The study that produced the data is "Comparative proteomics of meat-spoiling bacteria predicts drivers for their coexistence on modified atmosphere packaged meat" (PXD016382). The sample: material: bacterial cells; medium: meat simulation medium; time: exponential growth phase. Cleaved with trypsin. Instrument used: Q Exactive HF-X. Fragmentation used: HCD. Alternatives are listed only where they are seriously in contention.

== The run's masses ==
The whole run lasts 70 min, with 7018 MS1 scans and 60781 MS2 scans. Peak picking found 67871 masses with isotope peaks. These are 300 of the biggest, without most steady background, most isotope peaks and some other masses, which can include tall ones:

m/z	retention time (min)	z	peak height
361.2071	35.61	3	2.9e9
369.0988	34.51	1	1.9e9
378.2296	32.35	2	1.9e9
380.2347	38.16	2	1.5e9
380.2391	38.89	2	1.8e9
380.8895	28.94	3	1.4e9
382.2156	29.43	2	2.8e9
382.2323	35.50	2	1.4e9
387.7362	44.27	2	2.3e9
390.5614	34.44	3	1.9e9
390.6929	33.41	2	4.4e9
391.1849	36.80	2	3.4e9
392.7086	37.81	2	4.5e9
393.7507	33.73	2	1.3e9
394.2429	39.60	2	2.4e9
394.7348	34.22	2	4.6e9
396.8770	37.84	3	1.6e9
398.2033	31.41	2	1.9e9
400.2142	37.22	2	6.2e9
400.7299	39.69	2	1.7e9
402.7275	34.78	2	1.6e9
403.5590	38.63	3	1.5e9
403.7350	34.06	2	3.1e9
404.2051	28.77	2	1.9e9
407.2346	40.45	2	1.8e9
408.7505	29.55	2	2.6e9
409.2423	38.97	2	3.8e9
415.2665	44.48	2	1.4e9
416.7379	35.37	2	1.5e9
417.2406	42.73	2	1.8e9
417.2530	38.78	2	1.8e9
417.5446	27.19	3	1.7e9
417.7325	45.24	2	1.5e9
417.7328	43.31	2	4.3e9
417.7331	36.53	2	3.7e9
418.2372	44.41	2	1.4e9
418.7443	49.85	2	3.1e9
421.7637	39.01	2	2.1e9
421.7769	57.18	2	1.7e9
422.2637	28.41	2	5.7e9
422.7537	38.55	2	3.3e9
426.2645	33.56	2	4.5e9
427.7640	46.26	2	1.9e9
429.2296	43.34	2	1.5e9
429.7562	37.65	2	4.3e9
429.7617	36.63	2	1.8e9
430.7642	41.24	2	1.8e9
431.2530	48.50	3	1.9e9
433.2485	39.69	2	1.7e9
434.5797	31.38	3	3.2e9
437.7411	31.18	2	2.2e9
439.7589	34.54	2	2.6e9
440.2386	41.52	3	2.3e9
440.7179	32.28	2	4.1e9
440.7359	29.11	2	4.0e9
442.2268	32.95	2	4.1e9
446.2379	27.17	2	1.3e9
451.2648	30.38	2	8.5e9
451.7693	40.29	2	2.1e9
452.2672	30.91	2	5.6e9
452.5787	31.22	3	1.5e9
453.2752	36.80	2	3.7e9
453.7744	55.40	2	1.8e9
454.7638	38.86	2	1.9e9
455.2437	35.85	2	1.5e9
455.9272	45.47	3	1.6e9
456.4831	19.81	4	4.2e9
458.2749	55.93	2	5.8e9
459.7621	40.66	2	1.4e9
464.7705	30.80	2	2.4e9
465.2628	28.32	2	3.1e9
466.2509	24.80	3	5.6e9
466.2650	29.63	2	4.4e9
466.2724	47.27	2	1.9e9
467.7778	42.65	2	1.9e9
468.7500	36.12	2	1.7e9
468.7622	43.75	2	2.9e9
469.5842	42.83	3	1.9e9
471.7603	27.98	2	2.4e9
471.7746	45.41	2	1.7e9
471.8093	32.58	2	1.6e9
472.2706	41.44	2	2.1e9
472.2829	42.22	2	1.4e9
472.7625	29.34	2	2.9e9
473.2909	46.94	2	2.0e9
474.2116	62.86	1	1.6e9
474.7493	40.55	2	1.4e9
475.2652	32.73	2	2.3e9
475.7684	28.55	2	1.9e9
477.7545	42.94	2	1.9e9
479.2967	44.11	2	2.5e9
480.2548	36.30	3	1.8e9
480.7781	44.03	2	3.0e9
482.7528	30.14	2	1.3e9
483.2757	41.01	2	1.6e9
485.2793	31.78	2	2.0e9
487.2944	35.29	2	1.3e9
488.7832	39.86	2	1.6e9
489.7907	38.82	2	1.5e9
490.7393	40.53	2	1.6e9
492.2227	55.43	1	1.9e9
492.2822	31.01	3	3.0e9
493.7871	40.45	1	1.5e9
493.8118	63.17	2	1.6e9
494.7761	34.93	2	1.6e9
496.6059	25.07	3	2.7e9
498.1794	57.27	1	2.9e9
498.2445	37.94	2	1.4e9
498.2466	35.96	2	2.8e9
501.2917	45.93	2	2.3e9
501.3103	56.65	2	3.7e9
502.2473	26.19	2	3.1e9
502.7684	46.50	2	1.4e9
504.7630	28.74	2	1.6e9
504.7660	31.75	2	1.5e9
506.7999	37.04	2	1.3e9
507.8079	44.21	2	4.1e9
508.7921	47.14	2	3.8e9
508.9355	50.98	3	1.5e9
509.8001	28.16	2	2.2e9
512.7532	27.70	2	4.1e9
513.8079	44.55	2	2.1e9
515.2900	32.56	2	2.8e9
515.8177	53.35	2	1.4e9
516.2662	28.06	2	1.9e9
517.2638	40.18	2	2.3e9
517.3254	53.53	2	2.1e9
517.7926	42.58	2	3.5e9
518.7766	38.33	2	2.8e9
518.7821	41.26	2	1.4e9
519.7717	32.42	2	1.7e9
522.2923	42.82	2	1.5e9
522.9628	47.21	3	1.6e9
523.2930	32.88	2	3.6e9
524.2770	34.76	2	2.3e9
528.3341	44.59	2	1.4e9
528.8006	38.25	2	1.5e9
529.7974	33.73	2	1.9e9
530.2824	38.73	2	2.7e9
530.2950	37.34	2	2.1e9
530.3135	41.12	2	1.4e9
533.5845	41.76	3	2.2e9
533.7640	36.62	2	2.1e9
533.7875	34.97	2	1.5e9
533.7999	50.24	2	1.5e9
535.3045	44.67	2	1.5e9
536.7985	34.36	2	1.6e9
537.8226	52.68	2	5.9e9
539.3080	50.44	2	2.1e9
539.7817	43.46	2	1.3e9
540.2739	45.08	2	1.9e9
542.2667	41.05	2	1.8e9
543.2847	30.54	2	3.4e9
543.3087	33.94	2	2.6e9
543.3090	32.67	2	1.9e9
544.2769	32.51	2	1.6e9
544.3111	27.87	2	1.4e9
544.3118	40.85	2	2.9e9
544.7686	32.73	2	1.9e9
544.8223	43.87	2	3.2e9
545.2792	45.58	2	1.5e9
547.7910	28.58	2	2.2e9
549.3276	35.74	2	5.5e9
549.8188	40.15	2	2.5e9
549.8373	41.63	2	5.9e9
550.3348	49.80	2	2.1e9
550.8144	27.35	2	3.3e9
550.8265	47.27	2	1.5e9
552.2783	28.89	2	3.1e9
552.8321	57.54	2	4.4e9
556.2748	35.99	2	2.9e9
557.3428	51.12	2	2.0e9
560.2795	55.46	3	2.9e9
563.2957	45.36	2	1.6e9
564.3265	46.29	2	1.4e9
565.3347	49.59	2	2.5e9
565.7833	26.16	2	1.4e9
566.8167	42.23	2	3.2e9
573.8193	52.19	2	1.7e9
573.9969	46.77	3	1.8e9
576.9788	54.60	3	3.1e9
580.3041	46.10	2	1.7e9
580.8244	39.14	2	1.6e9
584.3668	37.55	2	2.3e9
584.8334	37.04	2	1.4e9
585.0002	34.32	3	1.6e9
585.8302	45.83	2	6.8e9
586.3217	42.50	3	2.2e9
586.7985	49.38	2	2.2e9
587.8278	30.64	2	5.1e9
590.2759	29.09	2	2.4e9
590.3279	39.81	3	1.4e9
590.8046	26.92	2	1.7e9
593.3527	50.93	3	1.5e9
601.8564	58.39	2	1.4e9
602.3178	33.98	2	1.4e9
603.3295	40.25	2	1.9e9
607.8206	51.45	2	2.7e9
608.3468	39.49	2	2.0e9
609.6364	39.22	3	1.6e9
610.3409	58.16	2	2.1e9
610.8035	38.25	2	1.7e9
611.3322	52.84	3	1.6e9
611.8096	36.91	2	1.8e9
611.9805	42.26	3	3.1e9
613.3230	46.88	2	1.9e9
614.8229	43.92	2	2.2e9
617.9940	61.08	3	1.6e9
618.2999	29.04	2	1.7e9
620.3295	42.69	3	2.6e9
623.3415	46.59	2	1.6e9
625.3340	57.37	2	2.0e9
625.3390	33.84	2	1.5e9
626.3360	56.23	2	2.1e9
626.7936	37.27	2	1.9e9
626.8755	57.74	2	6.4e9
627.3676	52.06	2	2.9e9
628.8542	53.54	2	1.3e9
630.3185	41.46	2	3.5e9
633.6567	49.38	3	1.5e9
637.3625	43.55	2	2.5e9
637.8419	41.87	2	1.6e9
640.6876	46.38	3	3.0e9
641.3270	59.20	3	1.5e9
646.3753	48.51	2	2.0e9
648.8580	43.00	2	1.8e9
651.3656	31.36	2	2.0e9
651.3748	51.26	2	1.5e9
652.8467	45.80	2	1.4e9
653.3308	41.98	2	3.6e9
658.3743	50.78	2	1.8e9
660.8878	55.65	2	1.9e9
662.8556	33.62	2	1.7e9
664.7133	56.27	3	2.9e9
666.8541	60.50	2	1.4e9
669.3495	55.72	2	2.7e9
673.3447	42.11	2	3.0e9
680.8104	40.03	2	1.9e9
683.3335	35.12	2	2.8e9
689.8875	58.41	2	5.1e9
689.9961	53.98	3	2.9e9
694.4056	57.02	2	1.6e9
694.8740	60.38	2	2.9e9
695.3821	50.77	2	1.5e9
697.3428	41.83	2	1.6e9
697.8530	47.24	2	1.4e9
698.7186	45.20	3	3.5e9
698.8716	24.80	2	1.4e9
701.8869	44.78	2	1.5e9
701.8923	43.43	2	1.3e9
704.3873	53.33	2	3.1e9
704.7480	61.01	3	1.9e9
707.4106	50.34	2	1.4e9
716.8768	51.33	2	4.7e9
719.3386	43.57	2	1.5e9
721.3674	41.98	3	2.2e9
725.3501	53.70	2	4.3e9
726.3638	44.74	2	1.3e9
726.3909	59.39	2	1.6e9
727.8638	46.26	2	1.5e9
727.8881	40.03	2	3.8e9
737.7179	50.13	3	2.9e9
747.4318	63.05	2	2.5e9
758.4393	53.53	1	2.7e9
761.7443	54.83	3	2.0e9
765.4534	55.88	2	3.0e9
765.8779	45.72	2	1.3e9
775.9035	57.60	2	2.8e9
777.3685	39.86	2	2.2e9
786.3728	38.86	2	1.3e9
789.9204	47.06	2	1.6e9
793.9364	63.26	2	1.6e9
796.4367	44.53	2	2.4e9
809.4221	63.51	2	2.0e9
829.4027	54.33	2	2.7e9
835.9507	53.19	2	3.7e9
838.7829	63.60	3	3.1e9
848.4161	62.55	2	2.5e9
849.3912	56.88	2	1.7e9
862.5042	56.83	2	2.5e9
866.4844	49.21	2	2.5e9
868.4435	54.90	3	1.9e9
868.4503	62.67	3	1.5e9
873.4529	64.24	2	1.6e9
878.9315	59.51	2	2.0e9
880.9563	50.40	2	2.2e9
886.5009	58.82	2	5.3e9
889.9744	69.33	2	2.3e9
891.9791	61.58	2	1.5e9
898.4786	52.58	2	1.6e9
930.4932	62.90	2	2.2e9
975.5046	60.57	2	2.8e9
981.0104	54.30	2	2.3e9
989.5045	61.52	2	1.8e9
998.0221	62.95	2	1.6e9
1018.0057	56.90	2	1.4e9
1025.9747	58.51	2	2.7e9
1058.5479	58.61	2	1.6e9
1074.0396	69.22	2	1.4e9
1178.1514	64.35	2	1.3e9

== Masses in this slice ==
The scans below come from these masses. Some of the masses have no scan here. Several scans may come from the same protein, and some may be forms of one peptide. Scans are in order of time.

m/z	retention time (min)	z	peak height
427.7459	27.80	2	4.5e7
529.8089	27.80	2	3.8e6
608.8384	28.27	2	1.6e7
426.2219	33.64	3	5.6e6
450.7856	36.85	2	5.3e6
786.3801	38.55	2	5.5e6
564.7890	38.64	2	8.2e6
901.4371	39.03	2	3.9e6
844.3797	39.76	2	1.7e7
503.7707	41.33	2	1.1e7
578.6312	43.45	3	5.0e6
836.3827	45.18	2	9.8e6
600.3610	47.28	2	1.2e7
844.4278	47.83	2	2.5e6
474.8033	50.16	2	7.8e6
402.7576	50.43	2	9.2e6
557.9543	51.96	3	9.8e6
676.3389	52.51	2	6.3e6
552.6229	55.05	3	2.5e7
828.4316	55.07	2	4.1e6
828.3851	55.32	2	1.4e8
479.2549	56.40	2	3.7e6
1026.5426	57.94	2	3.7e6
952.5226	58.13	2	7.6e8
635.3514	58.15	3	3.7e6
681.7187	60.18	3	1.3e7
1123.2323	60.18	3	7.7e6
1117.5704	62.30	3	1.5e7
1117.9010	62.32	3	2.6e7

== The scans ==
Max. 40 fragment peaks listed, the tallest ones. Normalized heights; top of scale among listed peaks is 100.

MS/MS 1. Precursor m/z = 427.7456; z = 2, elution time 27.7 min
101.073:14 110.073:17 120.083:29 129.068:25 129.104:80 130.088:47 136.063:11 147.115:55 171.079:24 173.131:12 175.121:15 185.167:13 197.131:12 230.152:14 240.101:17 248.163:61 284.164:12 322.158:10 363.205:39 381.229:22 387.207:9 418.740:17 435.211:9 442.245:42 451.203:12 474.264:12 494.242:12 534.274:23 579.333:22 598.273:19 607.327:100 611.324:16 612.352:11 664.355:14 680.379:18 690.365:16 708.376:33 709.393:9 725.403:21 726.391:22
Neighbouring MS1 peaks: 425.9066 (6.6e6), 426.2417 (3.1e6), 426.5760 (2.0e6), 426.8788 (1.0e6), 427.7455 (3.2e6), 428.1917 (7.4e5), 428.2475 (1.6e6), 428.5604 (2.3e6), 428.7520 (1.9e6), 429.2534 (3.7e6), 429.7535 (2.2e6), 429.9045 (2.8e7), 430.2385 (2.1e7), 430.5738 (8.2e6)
Proposed peptide: (pyro)-QLRPETK
Assignment confidence: high, 90%
Source protein: Ribulose-phosphate 3-epimerase (rpe, A0AB35FYR0)
Explained peaks:
101.07	imm. Q
129.10	y1-H2O
130.09	y1-NH3
147.12	y1
197.13	a2
230.15	y2-H2O
248.16	y2
381.23	b3
418.74	precursor-H2O++
474.26	y4
579.33	a5
607.33	b5
612.35	y5-H2O
680.38	a6
690.37	b6-H2O
708.38	b6

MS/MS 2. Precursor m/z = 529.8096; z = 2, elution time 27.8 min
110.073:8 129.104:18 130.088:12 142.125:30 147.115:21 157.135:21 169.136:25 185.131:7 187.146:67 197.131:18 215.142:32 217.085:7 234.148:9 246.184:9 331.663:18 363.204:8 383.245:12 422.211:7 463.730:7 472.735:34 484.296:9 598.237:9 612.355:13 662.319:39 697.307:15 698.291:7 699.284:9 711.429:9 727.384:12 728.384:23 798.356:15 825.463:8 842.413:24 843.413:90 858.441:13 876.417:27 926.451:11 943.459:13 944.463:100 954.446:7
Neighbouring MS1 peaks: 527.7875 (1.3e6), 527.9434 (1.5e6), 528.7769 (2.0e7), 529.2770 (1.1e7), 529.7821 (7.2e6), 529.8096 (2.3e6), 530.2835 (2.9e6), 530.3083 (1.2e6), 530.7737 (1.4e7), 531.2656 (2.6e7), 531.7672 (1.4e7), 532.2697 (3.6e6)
Proposed peptide: LRDNLVNSK
Assignment confidence: high, 90%
Source protein: ATP-dependent helicase/nuclease subunit A (addA, A0ABS7V3R5)
Explained peaks:
129.10	y1-H2O
130.09	y1-NH3
147.12	y1
234.15	y2
612.36	b5
711.43	b6
825.46	b7

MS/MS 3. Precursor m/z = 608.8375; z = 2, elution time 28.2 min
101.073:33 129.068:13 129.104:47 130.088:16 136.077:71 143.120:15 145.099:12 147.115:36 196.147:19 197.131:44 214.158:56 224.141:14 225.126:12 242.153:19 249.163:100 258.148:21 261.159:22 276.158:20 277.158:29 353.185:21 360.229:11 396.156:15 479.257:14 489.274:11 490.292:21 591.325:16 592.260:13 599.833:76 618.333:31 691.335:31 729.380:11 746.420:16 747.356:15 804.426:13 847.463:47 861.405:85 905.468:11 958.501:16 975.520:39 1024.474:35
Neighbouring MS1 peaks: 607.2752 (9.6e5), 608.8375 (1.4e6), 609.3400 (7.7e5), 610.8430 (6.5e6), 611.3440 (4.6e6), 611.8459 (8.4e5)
Proposed peptide: QIQTQQTIEK
Assignment confidence: very high, 99%
Source protein: ATP-dependent helicase/nuclease subunit A (addA, A0ABS7V3R5)
Explained peaks:
101.07	a1
129.10	y1-H2O
130.09	y1-NH3
147.12	y1
214.16	a2
224.14	b2-H2O
225.13	b2-NH3
242.15	b2
258.15	y2-H2O
276.16	y2
353.19	b3-NH3
479.26	y8-H2O++
490.29	y4
599.83	precursor-H2O++
729.38	y6-NH3
847.46	y7
958.50	y8-NH3
975.52	y8

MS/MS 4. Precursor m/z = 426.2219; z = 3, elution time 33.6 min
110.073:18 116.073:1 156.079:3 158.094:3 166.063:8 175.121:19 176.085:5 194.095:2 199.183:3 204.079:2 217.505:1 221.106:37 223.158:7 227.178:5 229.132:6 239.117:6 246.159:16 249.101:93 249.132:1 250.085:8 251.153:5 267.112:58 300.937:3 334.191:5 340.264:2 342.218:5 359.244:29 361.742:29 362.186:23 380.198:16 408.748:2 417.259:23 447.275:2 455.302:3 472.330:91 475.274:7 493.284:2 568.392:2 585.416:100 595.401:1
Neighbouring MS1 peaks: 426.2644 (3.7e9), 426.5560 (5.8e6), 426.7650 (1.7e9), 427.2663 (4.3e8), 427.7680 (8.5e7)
Proposed peptide: no peptide assigned

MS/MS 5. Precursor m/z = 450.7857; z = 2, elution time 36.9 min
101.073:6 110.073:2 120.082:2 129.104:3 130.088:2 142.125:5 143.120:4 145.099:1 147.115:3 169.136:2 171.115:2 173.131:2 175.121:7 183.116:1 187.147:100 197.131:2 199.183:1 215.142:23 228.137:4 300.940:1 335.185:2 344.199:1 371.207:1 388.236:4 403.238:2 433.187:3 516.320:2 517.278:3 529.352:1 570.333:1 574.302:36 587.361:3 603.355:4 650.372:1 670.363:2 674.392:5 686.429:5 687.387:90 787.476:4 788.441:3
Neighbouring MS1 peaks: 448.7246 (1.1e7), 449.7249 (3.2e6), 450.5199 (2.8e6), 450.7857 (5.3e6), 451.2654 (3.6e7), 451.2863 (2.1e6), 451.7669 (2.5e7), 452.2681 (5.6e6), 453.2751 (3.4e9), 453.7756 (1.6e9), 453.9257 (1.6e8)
Proposed peptide: LTVQQAIK
Assignment confidence: very high, 99%
Source protein: ATP-dependent helicase/nuclease subunit A (addA, A0ABS7V3R5)
Explained peaks:
101.07	imm. Q
129.10	y1-H2O
130.09	y1-NH3
147.12	y1
187.15	a2
197.13	b2-H2O
215.14	b2
570.33	b5
587.36	y5
686.43	y6
787.48	y7
Probable co-eluting peptide: LNASLVER (2+), giving y1 175.12, b2 228.14, y3 403.24, y4 516.32, y5 603.36, y6 674.39, y7 788.44

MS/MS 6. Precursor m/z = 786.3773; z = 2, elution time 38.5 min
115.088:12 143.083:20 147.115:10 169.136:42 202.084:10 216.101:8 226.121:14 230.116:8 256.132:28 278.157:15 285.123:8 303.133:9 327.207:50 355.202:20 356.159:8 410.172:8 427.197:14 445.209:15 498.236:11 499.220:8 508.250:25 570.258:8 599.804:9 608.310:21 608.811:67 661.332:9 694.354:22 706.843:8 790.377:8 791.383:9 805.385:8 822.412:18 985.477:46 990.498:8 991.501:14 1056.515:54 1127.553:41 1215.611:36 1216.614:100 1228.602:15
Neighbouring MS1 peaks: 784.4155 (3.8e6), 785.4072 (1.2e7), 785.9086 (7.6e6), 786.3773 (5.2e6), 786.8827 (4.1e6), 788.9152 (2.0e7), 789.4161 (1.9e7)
Proposed peptide: AASNTAAYQSVTEMK
Assignment confidence: high, 90%
Source protein: ATP-dependent helicase/nuclease subunit A (addA, A0ABS7V3R5)
Explained peaks:
115.09	a2
143.08	b2
147.12	y1
202.08	internal SN
216.10	internal NT
230.12	b3
278.16	y2
285.12	internal SNT-H2O
303.13	internal SNT
427.20	b5-H2O
445.21	b5
498.24	b6-H2O
499.22	b6-NH3
508.25	y4
570.26	b7-NH3
694.35	y6
805.39	y7-NH3
822.41	y7
985.48	y8
1056.52	y9
1127.55	y10
1228.60	y11
Probable co-eluting peptide: TGPVPQTVEGAESAAR (2+), giving b3 256.13, b4 355.20, y7 661.33, y8 790.38, y10 990.50, y12 1215.61

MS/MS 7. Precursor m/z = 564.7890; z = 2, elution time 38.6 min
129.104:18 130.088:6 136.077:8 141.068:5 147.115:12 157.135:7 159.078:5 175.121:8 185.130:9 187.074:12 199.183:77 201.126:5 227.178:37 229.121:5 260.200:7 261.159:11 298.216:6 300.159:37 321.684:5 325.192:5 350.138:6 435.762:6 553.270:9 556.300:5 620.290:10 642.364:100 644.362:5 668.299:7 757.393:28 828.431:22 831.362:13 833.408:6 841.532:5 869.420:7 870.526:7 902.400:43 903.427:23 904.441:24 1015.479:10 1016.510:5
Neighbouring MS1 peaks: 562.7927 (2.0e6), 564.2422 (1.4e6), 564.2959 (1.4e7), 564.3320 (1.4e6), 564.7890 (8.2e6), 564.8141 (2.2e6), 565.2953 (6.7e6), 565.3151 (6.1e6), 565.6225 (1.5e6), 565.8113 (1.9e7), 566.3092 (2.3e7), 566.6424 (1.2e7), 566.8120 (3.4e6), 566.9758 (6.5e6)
Proposed peptide: ILAYDYENK
Assignment confidence: very high, 99%
Source protein: ATP-dependent helicase/nuclease subunit A (addA, A0ABS7V3R5)
Explained peaks:
129.10	y1-H2O
130.09	y1-NH3
136.08	imm. Y
147.12	y1
199.18	a2
227.18	b2
261.16	y2
298.22	b3
350.14	internal AYD
553.27	y4
668.30	y5
831.36	y6
902.40	y7
1015.48	y8
Probable co-eluting peptide: ADLADPEQIR (2+), giving y1 175.12, b2 187.07, b3 300.16, y5 642.36, y6 757.39, y7 828.43

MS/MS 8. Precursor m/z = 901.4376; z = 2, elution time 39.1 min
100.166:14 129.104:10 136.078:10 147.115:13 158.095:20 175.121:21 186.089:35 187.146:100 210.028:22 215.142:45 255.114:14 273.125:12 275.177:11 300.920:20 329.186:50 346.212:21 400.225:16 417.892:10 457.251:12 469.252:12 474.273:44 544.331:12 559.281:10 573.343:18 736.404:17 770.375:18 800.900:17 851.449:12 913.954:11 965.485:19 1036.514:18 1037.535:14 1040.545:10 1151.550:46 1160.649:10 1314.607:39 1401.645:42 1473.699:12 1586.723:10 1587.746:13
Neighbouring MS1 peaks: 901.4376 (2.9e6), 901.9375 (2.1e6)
Proposed peptide: TINASYDANDYVQAQK as its M+1 isotope
Assignment confidence: very high, 99%
Source protein: ATP-dependent helicase/nuclease subunit A (addA, A0ABS7V3R5)
Explained peaks:
129.10	y1-H2O
136.08	imm. Y
147.12	y1
158.10	internal NA-CO
186.09	internal NA
187.15	a2
215.14	b2
255.11	internal NAS-H2O
273.13	internal NAS
275.18	y2
329.19	b3
346.21	y3
400.23	b4
457.25	y4-NH3
469.25	b5-H2O
474.27	y4
573.34	y5
736.40	y6
851.45	y7
965.49	y8
1036.51	y9
1151.55	y10
1314.61	y11
1401.65	y12
1586.72	y14

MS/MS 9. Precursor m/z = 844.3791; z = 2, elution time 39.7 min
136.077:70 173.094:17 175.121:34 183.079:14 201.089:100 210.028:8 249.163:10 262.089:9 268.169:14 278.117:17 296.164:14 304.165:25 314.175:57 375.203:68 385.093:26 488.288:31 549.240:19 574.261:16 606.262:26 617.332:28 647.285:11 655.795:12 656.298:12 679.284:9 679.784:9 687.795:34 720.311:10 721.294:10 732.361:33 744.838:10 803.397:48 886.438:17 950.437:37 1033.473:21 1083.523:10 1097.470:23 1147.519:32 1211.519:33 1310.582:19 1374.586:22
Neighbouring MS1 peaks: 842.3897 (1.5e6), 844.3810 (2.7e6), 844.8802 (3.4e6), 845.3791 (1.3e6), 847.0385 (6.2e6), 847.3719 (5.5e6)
Proposed peptide: EAIYNM(ox)M(ox)ADEIAER
Assignment confidence: very high, 99%
Source protein: Acyl carrier protein (acpP, A0AB35G0S7)
Explained peaks:
136.08	imm. Y
173.09	a2
175.12	y1
183.08	b2-H2O
201.09	b2
262.09	internal NM(ox)
278.12	internal YN
296.16	b3-H2O
304.17	y2
314.18	b3
375.20	y3
488.29	y4
549.24	y9++
574.26	b5-NH3
606.26	y10++
617.33	y5
655.80	y11-CH4SO++
656.30	y11-CH4SO++ isotope
679.28	y11-NH3++
679.78	y11-NH3++ isotope
687.80	y11++
720.31	b6-H2O
721.29	b6-NH3
732.36	y6
803.40	y7
886.44	y8-CH4SO
950.44	y8
1033.47	y9-CH4SO
1097.47	y9
1147.52	y10-CH4SO
1211.52	y10
1310.58	y11-CH4SO
1374.59	y11

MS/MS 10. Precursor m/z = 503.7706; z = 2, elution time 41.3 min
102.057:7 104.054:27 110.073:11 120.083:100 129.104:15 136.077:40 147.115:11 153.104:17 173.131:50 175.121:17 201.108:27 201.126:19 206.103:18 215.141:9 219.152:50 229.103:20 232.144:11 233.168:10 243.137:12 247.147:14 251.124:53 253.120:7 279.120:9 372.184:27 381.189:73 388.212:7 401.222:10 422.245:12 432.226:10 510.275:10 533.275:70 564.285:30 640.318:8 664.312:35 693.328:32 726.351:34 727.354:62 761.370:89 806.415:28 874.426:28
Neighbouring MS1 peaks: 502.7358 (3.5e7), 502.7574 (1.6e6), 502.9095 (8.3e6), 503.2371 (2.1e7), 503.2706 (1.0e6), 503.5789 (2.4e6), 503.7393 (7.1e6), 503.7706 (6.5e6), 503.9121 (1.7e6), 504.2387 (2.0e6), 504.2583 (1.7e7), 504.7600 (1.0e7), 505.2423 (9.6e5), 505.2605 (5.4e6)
Proposed peptide: SLIEYPER
Assignment confidence: very high, 99%
Source protein: Sugar transferase (KII88_01090, A0AB35FWR3)
Explained peaks:
102.06	imm. E
136.08	imm. Y
173.13	a2
175.12	y1
201.13	b2
401.22	y3
564.29	y4
693.33	y5
806.42	y6
Probable co-eluting peptide: VFPMTAEGR (2+), giving y2 232.14, b2 247.15, y4 432.23, y5 533.28, y6 664.31, y7 761.37

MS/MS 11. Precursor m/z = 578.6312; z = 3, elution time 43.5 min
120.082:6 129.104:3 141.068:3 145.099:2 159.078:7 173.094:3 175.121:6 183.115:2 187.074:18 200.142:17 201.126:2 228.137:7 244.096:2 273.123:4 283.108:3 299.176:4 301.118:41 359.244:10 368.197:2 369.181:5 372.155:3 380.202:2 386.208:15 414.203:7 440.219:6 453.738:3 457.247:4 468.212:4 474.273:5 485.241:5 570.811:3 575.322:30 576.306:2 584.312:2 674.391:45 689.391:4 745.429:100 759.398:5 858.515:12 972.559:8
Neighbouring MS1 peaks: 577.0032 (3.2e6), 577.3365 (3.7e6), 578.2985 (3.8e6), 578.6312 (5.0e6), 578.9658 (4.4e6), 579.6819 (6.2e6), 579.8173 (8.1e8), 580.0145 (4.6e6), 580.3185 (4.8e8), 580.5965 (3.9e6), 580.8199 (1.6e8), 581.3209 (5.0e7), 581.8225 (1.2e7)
Proposed peptide: MKENAENNILSDINK as its M+1 isotope
Assignment confidence: low, 60%
Alternatives: anything else (low, 40%)
Source protein: a variant or close relative of Bacteriocin immunity protein (KII88_04230, A0AB35FYU9), if the peptide is right
Explained peaks:
129.10	y1-H2O
372.16	b3-NH3
576.31	y5
689.39	y6

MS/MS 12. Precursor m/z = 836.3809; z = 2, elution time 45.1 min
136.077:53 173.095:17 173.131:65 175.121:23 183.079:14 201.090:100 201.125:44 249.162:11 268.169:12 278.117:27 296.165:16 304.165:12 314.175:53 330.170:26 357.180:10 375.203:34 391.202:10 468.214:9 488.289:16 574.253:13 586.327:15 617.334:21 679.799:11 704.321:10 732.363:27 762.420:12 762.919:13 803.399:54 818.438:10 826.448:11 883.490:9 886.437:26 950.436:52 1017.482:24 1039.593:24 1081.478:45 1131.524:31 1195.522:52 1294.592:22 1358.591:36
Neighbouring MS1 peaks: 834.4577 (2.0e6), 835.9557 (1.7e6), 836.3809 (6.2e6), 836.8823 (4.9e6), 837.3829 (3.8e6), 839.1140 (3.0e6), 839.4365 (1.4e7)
Compared with scan 9, the neutral mass is about 16.00 Da lighter. Recurring here: scan 9's y1, y2, y3, y4, y5, y6, y7 and y8. Moved by the same mass, divided by the ion's charge: scan 9's y9 to 1081.48, y10 to 1195.52, y11 to 1358.59, y11++ to 679.80.
Proposed peptide: EAIYNMM(ox)ADEIAER
Assignment confidence: very high, 99%
Source protein: Acyl carrier protein (acpP, A0AB35G0S7)
Explained peaks:
136.08	imm. Y
173.10	a2
175.12	y1
183.08	b2-H2O
201.09	b2
278.12	internal YN
296.17	b3-H2O
304.17	y2
314.18	b3
375.20	y3
391.20	internal IYN
488.29	y4
574.25	b5-NH3
617.33	y5
679.80	y11++
704.32	b6-H2O
732.36	y6
803.40	y7
886.44	y8-CH4SO
950.44	y8
1017.48	y9-CH4SO
1081.48	y9
1131.52	y10-CH4SO
1195.52	y10
1294.59	y11-CH4SO
1358.59	y11

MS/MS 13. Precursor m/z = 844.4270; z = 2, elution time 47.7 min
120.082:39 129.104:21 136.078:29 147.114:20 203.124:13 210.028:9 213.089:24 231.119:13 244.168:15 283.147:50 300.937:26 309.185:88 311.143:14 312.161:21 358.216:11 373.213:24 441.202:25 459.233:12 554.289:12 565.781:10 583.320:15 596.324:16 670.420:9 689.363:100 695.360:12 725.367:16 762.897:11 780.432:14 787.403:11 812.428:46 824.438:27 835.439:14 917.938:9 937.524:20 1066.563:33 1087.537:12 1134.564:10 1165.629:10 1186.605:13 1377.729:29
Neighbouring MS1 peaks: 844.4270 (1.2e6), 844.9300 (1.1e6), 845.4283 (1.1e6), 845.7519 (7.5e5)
Proposed peptide: YFPDVEIVETHNPK
Assignment confidence: high, 90%
Source protein: 4-hydroxy-tetrahydrodipicolinate reductase (dapB, A0AB35FWX0)
Explained peaks:
120.08	imm. F
129.10	y1-H2O
136.08	imm. Y
147.11	y1
213.09	internal PD
244.17	y2
283.15	a2
311.14	b2
312.16	internal PDV
358.22	y3
441.20	internal PDVE
459.23	internal FPDV
554.29	internal PDVEI
583.32	y10++
596.32	y5
689.36	y12++
725.37	y6
762.90	y13++
824.44	y7
937.52	y8
1066.56	y9
1165.63	y10
1377.73	y12

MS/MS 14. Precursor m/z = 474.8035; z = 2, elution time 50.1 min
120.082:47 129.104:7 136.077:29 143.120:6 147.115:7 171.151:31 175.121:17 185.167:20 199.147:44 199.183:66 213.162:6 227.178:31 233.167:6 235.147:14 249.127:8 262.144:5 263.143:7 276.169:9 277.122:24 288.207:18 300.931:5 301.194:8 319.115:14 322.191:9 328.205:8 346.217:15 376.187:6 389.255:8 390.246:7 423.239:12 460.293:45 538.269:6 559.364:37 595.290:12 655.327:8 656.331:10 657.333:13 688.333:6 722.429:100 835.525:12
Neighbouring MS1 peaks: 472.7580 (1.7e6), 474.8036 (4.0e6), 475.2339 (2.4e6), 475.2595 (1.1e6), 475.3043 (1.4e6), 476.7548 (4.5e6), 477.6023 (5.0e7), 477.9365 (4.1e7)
Proposed peptide: LLYVALTR
Assignment confidence: very high, 99%
Source protein: ATP-dependent helicase/nuclease subunit A (addA, A0ABS7V3R5)
Explained peaks:
136.08	imm. Y
175.12	y1
199.18	a2
227.18	b2
235.15	internal YV-CO
263.14	internal YV
276.17	y2
389.26	y3
390.25	b3
460.29	y4
559.36	y5
722.43	y6

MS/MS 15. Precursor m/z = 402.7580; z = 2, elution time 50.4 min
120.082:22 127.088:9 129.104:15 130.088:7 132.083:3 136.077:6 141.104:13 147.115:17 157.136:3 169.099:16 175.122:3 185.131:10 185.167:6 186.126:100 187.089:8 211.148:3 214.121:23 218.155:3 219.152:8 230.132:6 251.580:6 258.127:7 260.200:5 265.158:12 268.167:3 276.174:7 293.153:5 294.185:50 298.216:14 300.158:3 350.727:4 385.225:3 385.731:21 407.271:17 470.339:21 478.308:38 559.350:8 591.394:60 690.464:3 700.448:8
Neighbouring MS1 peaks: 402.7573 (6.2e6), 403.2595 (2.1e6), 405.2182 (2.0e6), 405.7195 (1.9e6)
Proposed peptide: NVIAIFK
Assignment confidence: very high, 99%
Source protein: Sugar transferase (KII88_01090, A0AB35FWR3)
Explained peaks:
120.08	imm. F
129.10	y1-H2O
130.09	y1-NH3
147.12	y1
157.14	internal IA-CO
185.13	internal IA
186.13	a2
214.12	b2
276.17	y2-H2O
294.19	y2
298.22	internal IAI
407.27	y3
478.31	y4
591.39	y5
690.46	y6

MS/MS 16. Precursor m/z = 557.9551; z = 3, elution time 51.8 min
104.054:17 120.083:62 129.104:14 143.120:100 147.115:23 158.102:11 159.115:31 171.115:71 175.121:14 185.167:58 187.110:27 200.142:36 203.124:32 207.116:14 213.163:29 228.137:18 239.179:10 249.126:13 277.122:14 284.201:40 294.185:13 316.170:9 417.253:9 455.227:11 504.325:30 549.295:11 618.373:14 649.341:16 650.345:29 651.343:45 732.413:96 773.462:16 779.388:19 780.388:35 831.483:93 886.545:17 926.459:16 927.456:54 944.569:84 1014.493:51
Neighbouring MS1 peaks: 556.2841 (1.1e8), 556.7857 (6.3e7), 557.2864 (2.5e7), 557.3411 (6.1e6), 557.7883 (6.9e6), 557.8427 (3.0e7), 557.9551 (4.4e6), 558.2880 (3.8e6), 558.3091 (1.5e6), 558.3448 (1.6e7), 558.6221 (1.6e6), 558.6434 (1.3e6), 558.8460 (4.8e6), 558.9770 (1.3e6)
Proposed peptide: MVLDVHLM(ox)VMNPEK
Assignment confidence: very low, 35%
Alternatives: MVLDVHLMVM(ox)NPEK (very low, 20%); anything else (low, 45%)
Source protein: Ribulose-phosphate 3-epimerase (rpe, A0AB35FYR0), if the peptide is right
Explained peaks for the first candidate:
104.05	imm. M
147.12	y1
187.11	y3++
203.12	a2

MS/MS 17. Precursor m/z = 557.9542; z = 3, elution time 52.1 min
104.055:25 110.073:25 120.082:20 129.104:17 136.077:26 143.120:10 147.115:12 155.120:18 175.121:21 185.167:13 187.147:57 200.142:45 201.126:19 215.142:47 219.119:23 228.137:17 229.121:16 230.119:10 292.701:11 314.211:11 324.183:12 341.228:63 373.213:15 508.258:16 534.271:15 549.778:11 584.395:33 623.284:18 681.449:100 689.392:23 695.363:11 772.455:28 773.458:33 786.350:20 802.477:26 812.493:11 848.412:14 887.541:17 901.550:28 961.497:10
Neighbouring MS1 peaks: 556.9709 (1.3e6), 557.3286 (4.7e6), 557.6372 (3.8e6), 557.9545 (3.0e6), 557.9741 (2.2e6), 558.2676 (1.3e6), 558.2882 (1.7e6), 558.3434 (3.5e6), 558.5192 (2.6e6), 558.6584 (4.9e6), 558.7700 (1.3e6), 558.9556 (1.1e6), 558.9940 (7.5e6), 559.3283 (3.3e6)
Proposed peptide: M(ox)VLDVHLMVMNPEK
Assignment confidence: high, 90%
Source protein: Ribulose-phosphate 3-epimerase (rpe, A0AB35FYR0)
Explained peaks:
104.06	imm. M
110.07	imm. H
129.10	y1-H2O
147.12	y1
219.12	a2
373.21	y3
549.78	y9++
848.41	y7
961.50	y8

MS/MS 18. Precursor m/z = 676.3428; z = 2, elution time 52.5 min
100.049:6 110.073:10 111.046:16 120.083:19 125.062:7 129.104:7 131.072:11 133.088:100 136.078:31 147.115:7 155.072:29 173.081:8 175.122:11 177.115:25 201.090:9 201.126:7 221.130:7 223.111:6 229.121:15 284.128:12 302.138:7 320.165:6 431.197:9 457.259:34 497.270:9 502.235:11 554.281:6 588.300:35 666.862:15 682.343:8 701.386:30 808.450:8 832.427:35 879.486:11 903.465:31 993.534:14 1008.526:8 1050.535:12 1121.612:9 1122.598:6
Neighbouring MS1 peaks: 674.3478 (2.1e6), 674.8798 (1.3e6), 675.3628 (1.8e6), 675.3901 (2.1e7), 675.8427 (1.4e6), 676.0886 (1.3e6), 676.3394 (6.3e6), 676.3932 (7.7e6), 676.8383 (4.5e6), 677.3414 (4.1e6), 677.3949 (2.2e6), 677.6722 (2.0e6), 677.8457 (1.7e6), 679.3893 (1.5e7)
Proposed peptide: EATFAMIMPANR
Assignment confidence: high, 90%
Source protein: ATP-dependent helicase/nuclease subunit A (addA, A0ABS7V3R5)
Explained peaks:
120.08	imm. F
175.12	y1
201.09	b2
284.13	b3-H2O
302.14	b3
320.17	internal ATF
431.20	b4-H2O
457.26	y4
502.24	b5-H2O
588.30	y5
701.39	y6
832.43	y7
903.47	y8
1050.54	y9

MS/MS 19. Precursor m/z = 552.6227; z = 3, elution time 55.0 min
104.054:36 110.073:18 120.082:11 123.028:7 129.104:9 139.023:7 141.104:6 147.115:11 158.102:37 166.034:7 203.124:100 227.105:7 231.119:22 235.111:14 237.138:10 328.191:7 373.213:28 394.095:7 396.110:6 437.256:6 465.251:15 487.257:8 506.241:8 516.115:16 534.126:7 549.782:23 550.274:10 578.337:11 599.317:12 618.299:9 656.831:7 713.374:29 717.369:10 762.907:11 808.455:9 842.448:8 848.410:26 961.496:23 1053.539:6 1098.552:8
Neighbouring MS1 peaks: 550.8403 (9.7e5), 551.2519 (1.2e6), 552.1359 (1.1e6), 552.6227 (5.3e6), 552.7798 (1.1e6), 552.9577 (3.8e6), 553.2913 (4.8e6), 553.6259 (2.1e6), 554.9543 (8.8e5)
Compared with scan 17, this peptide measures about 15.99 Da lighter. Shared peaks include scan 17's y1, y3, y7, y8 and y9++.
Proposed peptide: MVLDVHLMVMNPEK
Assignment confidence: very high, 99%
Source protein: Ribulose-phosphate 3-epimerase (rpe, A0AB35FYR0)
Explained peaks:
104.05	imm. M
110.07	imm. H
129.10	y1-H2O
147.12	y1
203.12	a2
227.11	internal PE
231.12	b2
237.14	internal VH
328.19	internal VLD
373.21	y3
465.25	internal LDVH
487.26	y4
549.78	y9++
599.32	y10++
618.30	y5
656.83	y11++
713.37	y12++
717.37	y6
762.91	y13++
808.46	b7
848.41	y7
961.50	y8
1098.55	y9

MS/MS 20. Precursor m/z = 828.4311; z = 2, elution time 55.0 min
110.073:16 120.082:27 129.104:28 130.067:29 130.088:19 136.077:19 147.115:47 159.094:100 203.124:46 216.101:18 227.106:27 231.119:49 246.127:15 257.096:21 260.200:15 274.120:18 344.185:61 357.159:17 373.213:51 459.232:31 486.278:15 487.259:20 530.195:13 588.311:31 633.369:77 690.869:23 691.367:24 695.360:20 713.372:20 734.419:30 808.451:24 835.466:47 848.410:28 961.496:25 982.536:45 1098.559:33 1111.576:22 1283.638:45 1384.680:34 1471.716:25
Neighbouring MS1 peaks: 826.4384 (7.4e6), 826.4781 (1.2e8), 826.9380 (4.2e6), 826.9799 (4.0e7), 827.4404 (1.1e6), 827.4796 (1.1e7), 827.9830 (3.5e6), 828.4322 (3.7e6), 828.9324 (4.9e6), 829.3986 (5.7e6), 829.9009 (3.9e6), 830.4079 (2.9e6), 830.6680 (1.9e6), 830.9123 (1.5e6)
Same neutral mass as scan 19, at another charge and at about the same time. Shared peaks include that scan's b7, y1, y3, y4, y7, y8, y9 and y12++.
Proposed peptide: MVLDVHLMVMNPEK
Assignment confidence: very high, 99%
Source protein: Ribulose-phosphate 3-epimerase (rpe, A0AB35FYR0)
Explained peaks:
110.07	imm. H
129.10	y1-H2O
130.09	y1-NH3
147.12	y1
203.12	a2
231.12	b2
373.21	y3
459.23	b4
487.26	y4
695.36	b6
713.37	y12++
808.45	b7
848.41	y7
961.50	y8
1098.56	y9
1283.64	b11
Probable co-eluting peptide: WSTGDEFTTPEFIK (2+), giving y2 260.20, b2 274.12, y5 633.37, y6 734.42, y7 835.47, y8 982.54, y9 1111.58, y12 1384.68, y13 1471.72

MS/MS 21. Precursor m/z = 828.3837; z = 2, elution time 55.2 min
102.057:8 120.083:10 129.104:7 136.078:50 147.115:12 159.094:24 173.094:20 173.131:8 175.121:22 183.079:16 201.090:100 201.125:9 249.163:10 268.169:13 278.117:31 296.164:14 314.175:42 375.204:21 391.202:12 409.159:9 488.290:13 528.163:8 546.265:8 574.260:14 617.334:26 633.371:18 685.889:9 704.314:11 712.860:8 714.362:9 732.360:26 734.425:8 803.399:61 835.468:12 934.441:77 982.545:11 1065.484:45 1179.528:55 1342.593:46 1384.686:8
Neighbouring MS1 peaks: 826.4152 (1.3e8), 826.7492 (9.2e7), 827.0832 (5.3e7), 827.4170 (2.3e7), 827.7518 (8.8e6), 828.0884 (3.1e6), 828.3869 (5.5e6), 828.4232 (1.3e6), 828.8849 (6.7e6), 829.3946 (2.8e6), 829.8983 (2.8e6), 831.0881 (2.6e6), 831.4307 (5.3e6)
Relative to scan 12, this peptide measures about 15.99 Da lighter. Recurring here: scan 12's b2, b3, y1, y3, y4, y5, y6 and y7. Moved by the same mass: scan 12's y8 to 934.44, y9 to 1065.48, y10 to 1179.53, y11 to 1342.59.
Proposed peptide: EAIYNMMADEIAER
Assignment confidence: very high, 99%
Source protein: Acyl carrier protein (acpP, A0AB35G0S7)
Explained peaks:
102.06	a1
136.08	imm. Y
173.09	a2
175.12	y1
183.08	b2-H2O
201.09	b2
278.12	internal YN
296.16	b3-H2O
314.18	b3
375.20	y3
391.20	internal IYN
409.16	internal YNM
488.29	y4
574.26	b5-NH3
617.33	y5
704.31	b6-H2O
732.36	y6
803.40	y7
934.44	y8
1065.48	y9
1179.53	y10
1342.59	y11

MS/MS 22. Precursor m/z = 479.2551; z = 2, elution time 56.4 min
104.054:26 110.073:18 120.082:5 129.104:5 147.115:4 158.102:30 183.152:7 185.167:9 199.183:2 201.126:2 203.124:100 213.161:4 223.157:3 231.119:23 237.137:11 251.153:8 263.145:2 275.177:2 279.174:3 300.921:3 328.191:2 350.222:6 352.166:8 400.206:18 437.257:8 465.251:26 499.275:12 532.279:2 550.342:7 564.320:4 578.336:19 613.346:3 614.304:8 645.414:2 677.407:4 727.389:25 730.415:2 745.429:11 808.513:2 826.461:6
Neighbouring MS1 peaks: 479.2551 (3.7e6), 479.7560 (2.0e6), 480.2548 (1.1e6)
Against scan 19, this peptide measures about 698.35 Da lighter. The peaks in common include scan 19's b2. Moved by the same mass: that scan's y8 to 263.15 (y2 here), y9 to 400.21 (y3 here).
Proposed peptide: MVLDVHLM
Assignment confidence: very high, 99%
Source protein: Ribulose-phosphate 3-epimerase (rpe, A0AB35FYR0)
Explained peaks:
104.05	imm. M
110.07	imm. H
185.17	internal VL-CO
203.12	a2
213.16	internal VL
223.16	internal HL-CO
231.12	b2
237.14	internal VH
251.15	internal HL
263.15	y2
328.19	internal VLD
350.22	internal VHL
352.17	internal DVH
400.21	y3
465.25	internal LDVH
499.28	y4
614.30	y5
727.39	y6
826.46	y7

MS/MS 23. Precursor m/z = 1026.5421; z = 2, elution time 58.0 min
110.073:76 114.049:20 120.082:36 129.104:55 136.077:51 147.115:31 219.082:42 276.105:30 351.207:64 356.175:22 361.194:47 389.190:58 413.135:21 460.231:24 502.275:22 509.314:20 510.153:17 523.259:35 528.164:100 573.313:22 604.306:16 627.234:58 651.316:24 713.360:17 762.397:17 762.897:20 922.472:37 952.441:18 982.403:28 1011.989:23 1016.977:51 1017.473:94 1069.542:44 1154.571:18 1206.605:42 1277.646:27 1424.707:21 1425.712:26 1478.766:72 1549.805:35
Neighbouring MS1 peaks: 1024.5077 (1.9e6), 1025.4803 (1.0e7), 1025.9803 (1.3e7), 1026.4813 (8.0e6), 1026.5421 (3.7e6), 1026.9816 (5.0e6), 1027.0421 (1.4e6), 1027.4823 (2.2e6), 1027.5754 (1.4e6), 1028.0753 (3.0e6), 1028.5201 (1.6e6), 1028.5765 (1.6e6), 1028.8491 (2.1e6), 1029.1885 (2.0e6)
Proposed peptide: M(ox)AGIIAPSILSADYTNLER as its M+1 isotope
Assignment confidence: high, 85%
Alternatives: anything else (very low, 15%)
Source protein: Ribulose-phosphate 3-epimerase (rpe, A0AB35FYR0)
Explained peaks:
136.08	imm. Y
219.08	b2
276.11	b3
361.19	a4
389.19	b4
502.28	b5
509.31	b6-CH4SO
573.31	b6
1277.65	y11-NH3
1478.77	y13
1549.81	y14

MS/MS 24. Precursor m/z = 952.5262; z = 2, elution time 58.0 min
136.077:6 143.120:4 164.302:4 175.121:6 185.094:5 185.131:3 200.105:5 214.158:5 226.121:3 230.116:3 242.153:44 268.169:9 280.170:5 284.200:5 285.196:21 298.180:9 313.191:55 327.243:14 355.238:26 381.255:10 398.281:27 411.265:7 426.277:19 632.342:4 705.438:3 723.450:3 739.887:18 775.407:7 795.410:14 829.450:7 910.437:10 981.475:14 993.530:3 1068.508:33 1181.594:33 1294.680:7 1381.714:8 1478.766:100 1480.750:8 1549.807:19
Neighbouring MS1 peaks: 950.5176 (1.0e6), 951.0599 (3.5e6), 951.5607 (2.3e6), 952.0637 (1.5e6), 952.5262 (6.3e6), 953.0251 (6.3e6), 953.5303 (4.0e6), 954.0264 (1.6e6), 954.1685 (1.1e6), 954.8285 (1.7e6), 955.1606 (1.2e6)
Proposed peptide: AGIIAPSILSADYTNLER
Assignment confidence: very high, 99%
Source protein: Ribulose-phosphate 3-epimerase (rpe, A0AB35FYR0)
Explained peaks:
136.08	imm. Y
175.12	y1
185.09	internal PS
185.13	internal IA
214.16	a3
242.15	b3
280.17	internal PSI-H2O
284.20	internal GII
298.18	internal PSI
327.24	a4
355.24	b4
398.28	a5
411.27	internal PSIL
426.28	b5
632.34	y5
705.44	b8-H2O
723.45	b8
739.89	y13++
775.41	y14++
795.41	y6
910.44	y7
981.48	y8
1068.51	y9
1181.59	y10
1294.68	y11
1381.71	y12
1478.77	y13
1549.81	y14

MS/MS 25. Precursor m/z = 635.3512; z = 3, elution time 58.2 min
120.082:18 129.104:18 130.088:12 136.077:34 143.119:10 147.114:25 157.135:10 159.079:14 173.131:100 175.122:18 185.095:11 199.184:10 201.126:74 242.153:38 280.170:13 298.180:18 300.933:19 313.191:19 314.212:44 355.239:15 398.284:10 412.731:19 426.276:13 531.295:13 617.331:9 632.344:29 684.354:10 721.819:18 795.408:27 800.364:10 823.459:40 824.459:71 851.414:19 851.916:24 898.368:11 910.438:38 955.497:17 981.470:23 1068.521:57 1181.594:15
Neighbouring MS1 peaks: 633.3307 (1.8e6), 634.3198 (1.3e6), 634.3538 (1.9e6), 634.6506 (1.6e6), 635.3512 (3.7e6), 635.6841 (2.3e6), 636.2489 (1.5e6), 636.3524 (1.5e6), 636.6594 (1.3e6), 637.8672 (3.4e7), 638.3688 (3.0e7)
Same neutral mass as scan 24, at another charge and at about the same time. The peaks in common include that scan's b4, b5, y1, y5, y6, y7, y8 and y10.
Proposed peptide: AGIIAPSILSADYTNLER
Assignment confidence: very high, 99%
Source protein: Ribulose-phosphate 3-epimerase (rpe, A0AB35FYR0)
Explained peaks:
136.08	imm. Y
175.12	y1
242.15	b3
280.17	internal PSI-H2O
298.18	internal PSI
314.21	internal SIL
355.24	b4
398.28	a5
426.28	b5
531.30	y4
632.34	y5
795.41	y6
910.44	y7
981.47	y8
1181.59	y10

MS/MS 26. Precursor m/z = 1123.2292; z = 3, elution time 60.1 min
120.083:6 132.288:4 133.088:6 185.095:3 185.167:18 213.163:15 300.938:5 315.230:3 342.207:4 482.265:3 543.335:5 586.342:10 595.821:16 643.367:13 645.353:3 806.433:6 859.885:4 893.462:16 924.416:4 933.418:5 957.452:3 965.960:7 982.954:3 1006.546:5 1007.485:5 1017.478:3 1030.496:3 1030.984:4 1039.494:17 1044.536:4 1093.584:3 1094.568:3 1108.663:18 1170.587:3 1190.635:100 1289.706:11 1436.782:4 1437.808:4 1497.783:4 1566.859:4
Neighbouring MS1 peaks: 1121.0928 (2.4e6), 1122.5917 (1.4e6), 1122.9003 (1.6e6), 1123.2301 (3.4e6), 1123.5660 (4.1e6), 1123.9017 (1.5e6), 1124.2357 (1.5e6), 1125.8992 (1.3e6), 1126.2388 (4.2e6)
Proposed peptide: LVESAGAEYLHIDVM(ox)DGNFVPSISYGPGWVK as its M+1 isotope
Assignment confidence: high, 90%
Source protein: Ribulose-phosphate 3-epimerase (rpe, A0AB35FYR0)
Explained peaks:
120.08	imm. F
185.10	internal PS
185.17	a2
213.16	b2
342.21	b3
482.27	b5-H2O
586.34	y5
595.82	y11++
643.37	y6
645.35	y12++
806.43	y7
893.46	y8
957.45	b18-NH3++
965.96	b18++
1006.55	y9
1030.50	b19-H2O++
1030.98	b19-NH3++
1039.49	b19++
1093.58	y10
1170.59	b11
1190.64	y11
1289.71	y12
1436.78	y13
1497.78	b14

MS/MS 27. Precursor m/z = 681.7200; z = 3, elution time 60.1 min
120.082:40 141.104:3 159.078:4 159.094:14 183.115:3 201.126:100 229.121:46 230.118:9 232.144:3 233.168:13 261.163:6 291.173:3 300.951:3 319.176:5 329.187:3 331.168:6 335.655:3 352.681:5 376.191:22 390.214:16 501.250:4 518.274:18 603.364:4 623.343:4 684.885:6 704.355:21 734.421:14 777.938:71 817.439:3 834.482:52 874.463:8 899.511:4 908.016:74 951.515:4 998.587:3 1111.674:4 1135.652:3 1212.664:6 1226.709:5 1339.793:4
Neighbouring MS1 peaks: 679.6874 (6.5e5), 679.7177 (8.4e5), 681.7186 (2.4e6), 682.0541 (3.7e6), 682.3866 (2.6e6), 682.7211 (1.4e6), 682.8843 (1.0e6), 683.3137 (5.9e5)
Proposed peptide: DIFLSVRPGALGLWQASGR
Assignment confidence: very high, 99%
Source protein: Sugar transferase (KII88_01090, A0AB35FWR3)
Explained peaks:
120.08	imm. F
159.08	internal AS
159.09	imm. W
201.13	a2
229.12	b2
232.14	y2
233.17	internal IF-CO
261.16	internal IF
319.18	y3
352.68	y6++
376.19	b3
390.21	y4
501.25	y5-NH3
518.27	y5
684.89	y13++
704.36	y6
734.42	y14++
777.94	y15++
817.44	y7
834.48	y16++
874.46	y8
899.51	y17-NH3++
908.02	y17++
1212.66	y12
1226.71	b12
1339.79	b13

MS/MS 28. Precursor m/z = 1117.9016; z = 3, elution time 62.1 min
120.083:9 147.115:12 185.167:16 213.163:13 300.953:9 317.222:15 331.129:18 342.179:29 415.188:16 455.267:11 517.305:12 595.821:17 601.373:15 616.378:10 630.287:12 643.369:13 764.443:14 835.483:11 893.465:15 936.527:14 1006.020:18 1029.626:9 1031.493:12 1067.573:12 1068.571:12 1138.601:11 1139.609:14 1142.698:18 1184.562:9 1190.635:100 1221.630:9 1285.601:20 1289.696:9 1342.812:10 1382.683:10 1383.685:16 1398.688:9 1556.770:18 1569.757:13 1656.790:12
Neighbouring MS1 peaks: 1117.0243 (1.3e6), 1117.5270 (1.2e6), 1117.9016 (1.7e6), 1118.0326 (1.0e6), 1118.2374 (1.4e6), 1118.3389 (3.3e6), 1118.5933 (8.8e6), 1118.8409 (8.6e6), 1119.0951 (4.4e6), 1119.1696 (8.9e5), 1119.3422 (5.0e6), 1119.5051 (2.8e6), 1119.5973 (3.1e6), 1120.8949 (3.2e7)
Proposed peptide: LVESAGAEYLHIDVMDGNFVPSISYGPGWVK as its M+1 isotope
Assignment confidence: low, 55%
Alternatives: anything else (low, 45%)
Source protein: Ribulose-phosphate 3-epimerase (rpe, A0AB35FYR0), if the peptide is right
Explained peaks:
120.08	imm. F
147.12	y1
185.17	a2
213.16	b2
595.82	y11++
643.37	y6
893.47	y8
1031.49	b19++
1190.64	y11
1289.70	y12
1398.69	b13
1569.76	y29++

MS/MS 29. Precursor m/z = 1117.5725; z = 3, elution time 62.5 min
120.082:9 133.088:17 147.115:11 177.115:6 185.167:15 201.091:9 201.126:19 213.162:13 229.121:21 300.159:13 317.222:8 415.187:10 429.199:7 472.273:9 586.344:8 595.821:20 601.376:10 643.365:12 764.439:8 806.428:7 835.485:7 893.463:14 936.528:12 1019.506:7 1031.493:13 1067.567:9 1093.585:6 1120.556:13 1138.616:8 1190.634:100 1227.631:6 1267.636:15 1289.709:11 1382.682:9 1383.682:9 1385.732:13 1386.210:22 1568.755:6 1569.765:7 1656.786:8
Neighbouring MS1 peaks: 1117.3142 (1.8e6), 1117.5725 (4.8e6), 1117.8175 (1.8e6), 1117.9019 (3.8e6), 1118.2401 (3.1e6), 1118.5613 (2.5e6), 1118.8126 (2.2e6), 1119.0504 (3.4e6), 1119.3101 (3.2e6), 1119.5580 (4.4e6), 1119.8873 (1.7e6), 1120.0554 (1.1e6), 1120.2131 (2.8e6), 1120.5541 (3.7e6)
Proposed peptide: LVEAAGAEYLHIDVM(ox)DGNFVPSISYGPGWVK
Assignment confidence: moderate, 80%
Alternatives: LVESAGAEYLHIDVMDGNFVPSISYGPGWVK (very low, 5%)
Explained peaks for the first candidate:
120.08	imm. F
147.12	y1
185.17	a2
201.09	internal EA
201.13	internal SI
213.16	b2
229.12	internal VE
300.16	internal VEA
586.34	y5
595.82	y11++
643.37	y6
806.43	y7
893.46	y8
1031.49	b19++
1093.59	y10
1120.56	b21-H2O++
1190.63	y11
1289.71	y12
1569.77	y29++

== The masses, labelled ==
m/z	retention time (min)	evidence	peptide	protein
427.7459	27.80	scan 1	(pyro)-QLRPETK	rpe
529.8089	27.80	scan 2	LRDNLVNSK	addA
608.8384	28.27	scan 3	QIQTQQTIEK	addA
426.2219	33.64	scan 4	unassigned	-
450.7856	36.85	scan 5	LTVQQAIK	addA
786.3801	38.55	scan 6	AASNTAAYQSVTEMK	addA
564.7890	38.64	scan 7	ILAYDYENK	addA
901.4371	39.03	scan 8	TINASYDANDYVQAQK as its M+1 isotope	addA
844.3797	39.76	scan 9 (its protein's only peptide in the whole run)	EAIYNM(ox)M(ox)ADEIAER	acpP (rests on one peptide)
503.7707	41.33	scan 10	SLIEYPER	Sugar transferase (A0AB35FWR3)
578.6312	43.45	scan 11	MKENAENNILSDINK as its M+1 isotope (uncertain)	a variant or close relative of Bacteriocin immunity protein (A0AB35FYU9), if the peptide is right
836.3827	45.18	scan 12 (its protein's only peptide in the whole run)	EAIYNMM(ox)ADEIAER	acpP (rests on one peptide)
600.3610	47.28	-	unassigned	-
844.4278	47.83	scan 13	YFPDVEIVETHNPK	dapB
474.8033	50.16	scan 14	LLYVALTR	addA
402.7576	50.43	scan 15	NVIAIFK	Sugar transferase (A0AB35FWR3)
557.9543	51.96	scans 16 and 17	M(ox)VLDVHLMVMNPEK	rpe
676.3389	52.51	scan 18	EATFAMIMPANR	addA
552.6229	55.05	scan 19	MVLDVHLMVMNPEK	rpe
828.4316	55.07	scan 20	MVLDVHLMVMNPEK	rpe
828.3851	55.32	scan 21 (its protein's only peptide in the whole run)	EAIYNMMADEIAER	acpP (rests on one peptide)
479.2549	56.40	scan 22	MVLDVHLM	rpe
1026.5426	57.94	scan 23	M(ox)AGIIAPSILSADYTNLER as its M+1 isotope	rpe
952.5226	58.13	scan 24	AGIIAPSILSADYTNLER	rpe
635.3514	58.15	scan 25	AGIIAPSILSADYTNLER	rpe
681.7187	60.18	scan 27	DIFLSVRPGALGLWQASGR	Sugar transferase (A0AB35FWR3)
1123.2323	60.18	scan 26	LVESAGAEYLHIDVM(ox)DGNFVPSISYGPGWVK as its M+1 isotope	rpe
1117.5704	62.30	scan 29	LVEAAGAEYLHIDVM(ox)DGNFVPSISYGPGWVK (uncertain)	-
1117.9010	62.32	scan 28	LVESAGAEYLHIDVMDGNFVPSISYGPGWVK as its M+1 isotope (uncertain)	rpe, if the peptide is right

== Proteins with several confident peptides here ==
- Scans 1, 17, 19, 20, 22, 23, 24, 25 and 26: 6 peptides of Ribulose-phosphate 3-epimerase (rpe, A0AB35FYR0). These scans cover residues 1-19 and 23-74 of its 218 residues. Scans 16 and 28 may belong here too.
- Scans 2, 3, 5, 6, 7, 8, 14 and 18: 8 peptides of ATP-dependent helicase/nuclease subunit A (addA, A0ABS7V3R5). These scans cover residues 837-844, 854-861, 973-1012, 1078-1096 and 1133-1144 of its 1242 residues.
- Scans 10, 15 and 27: 3 peptides of Sugar transferase (KII88_01090, A0AB35FWR3). These scans cover residues 151-177 and 200-206 of its 211 residues.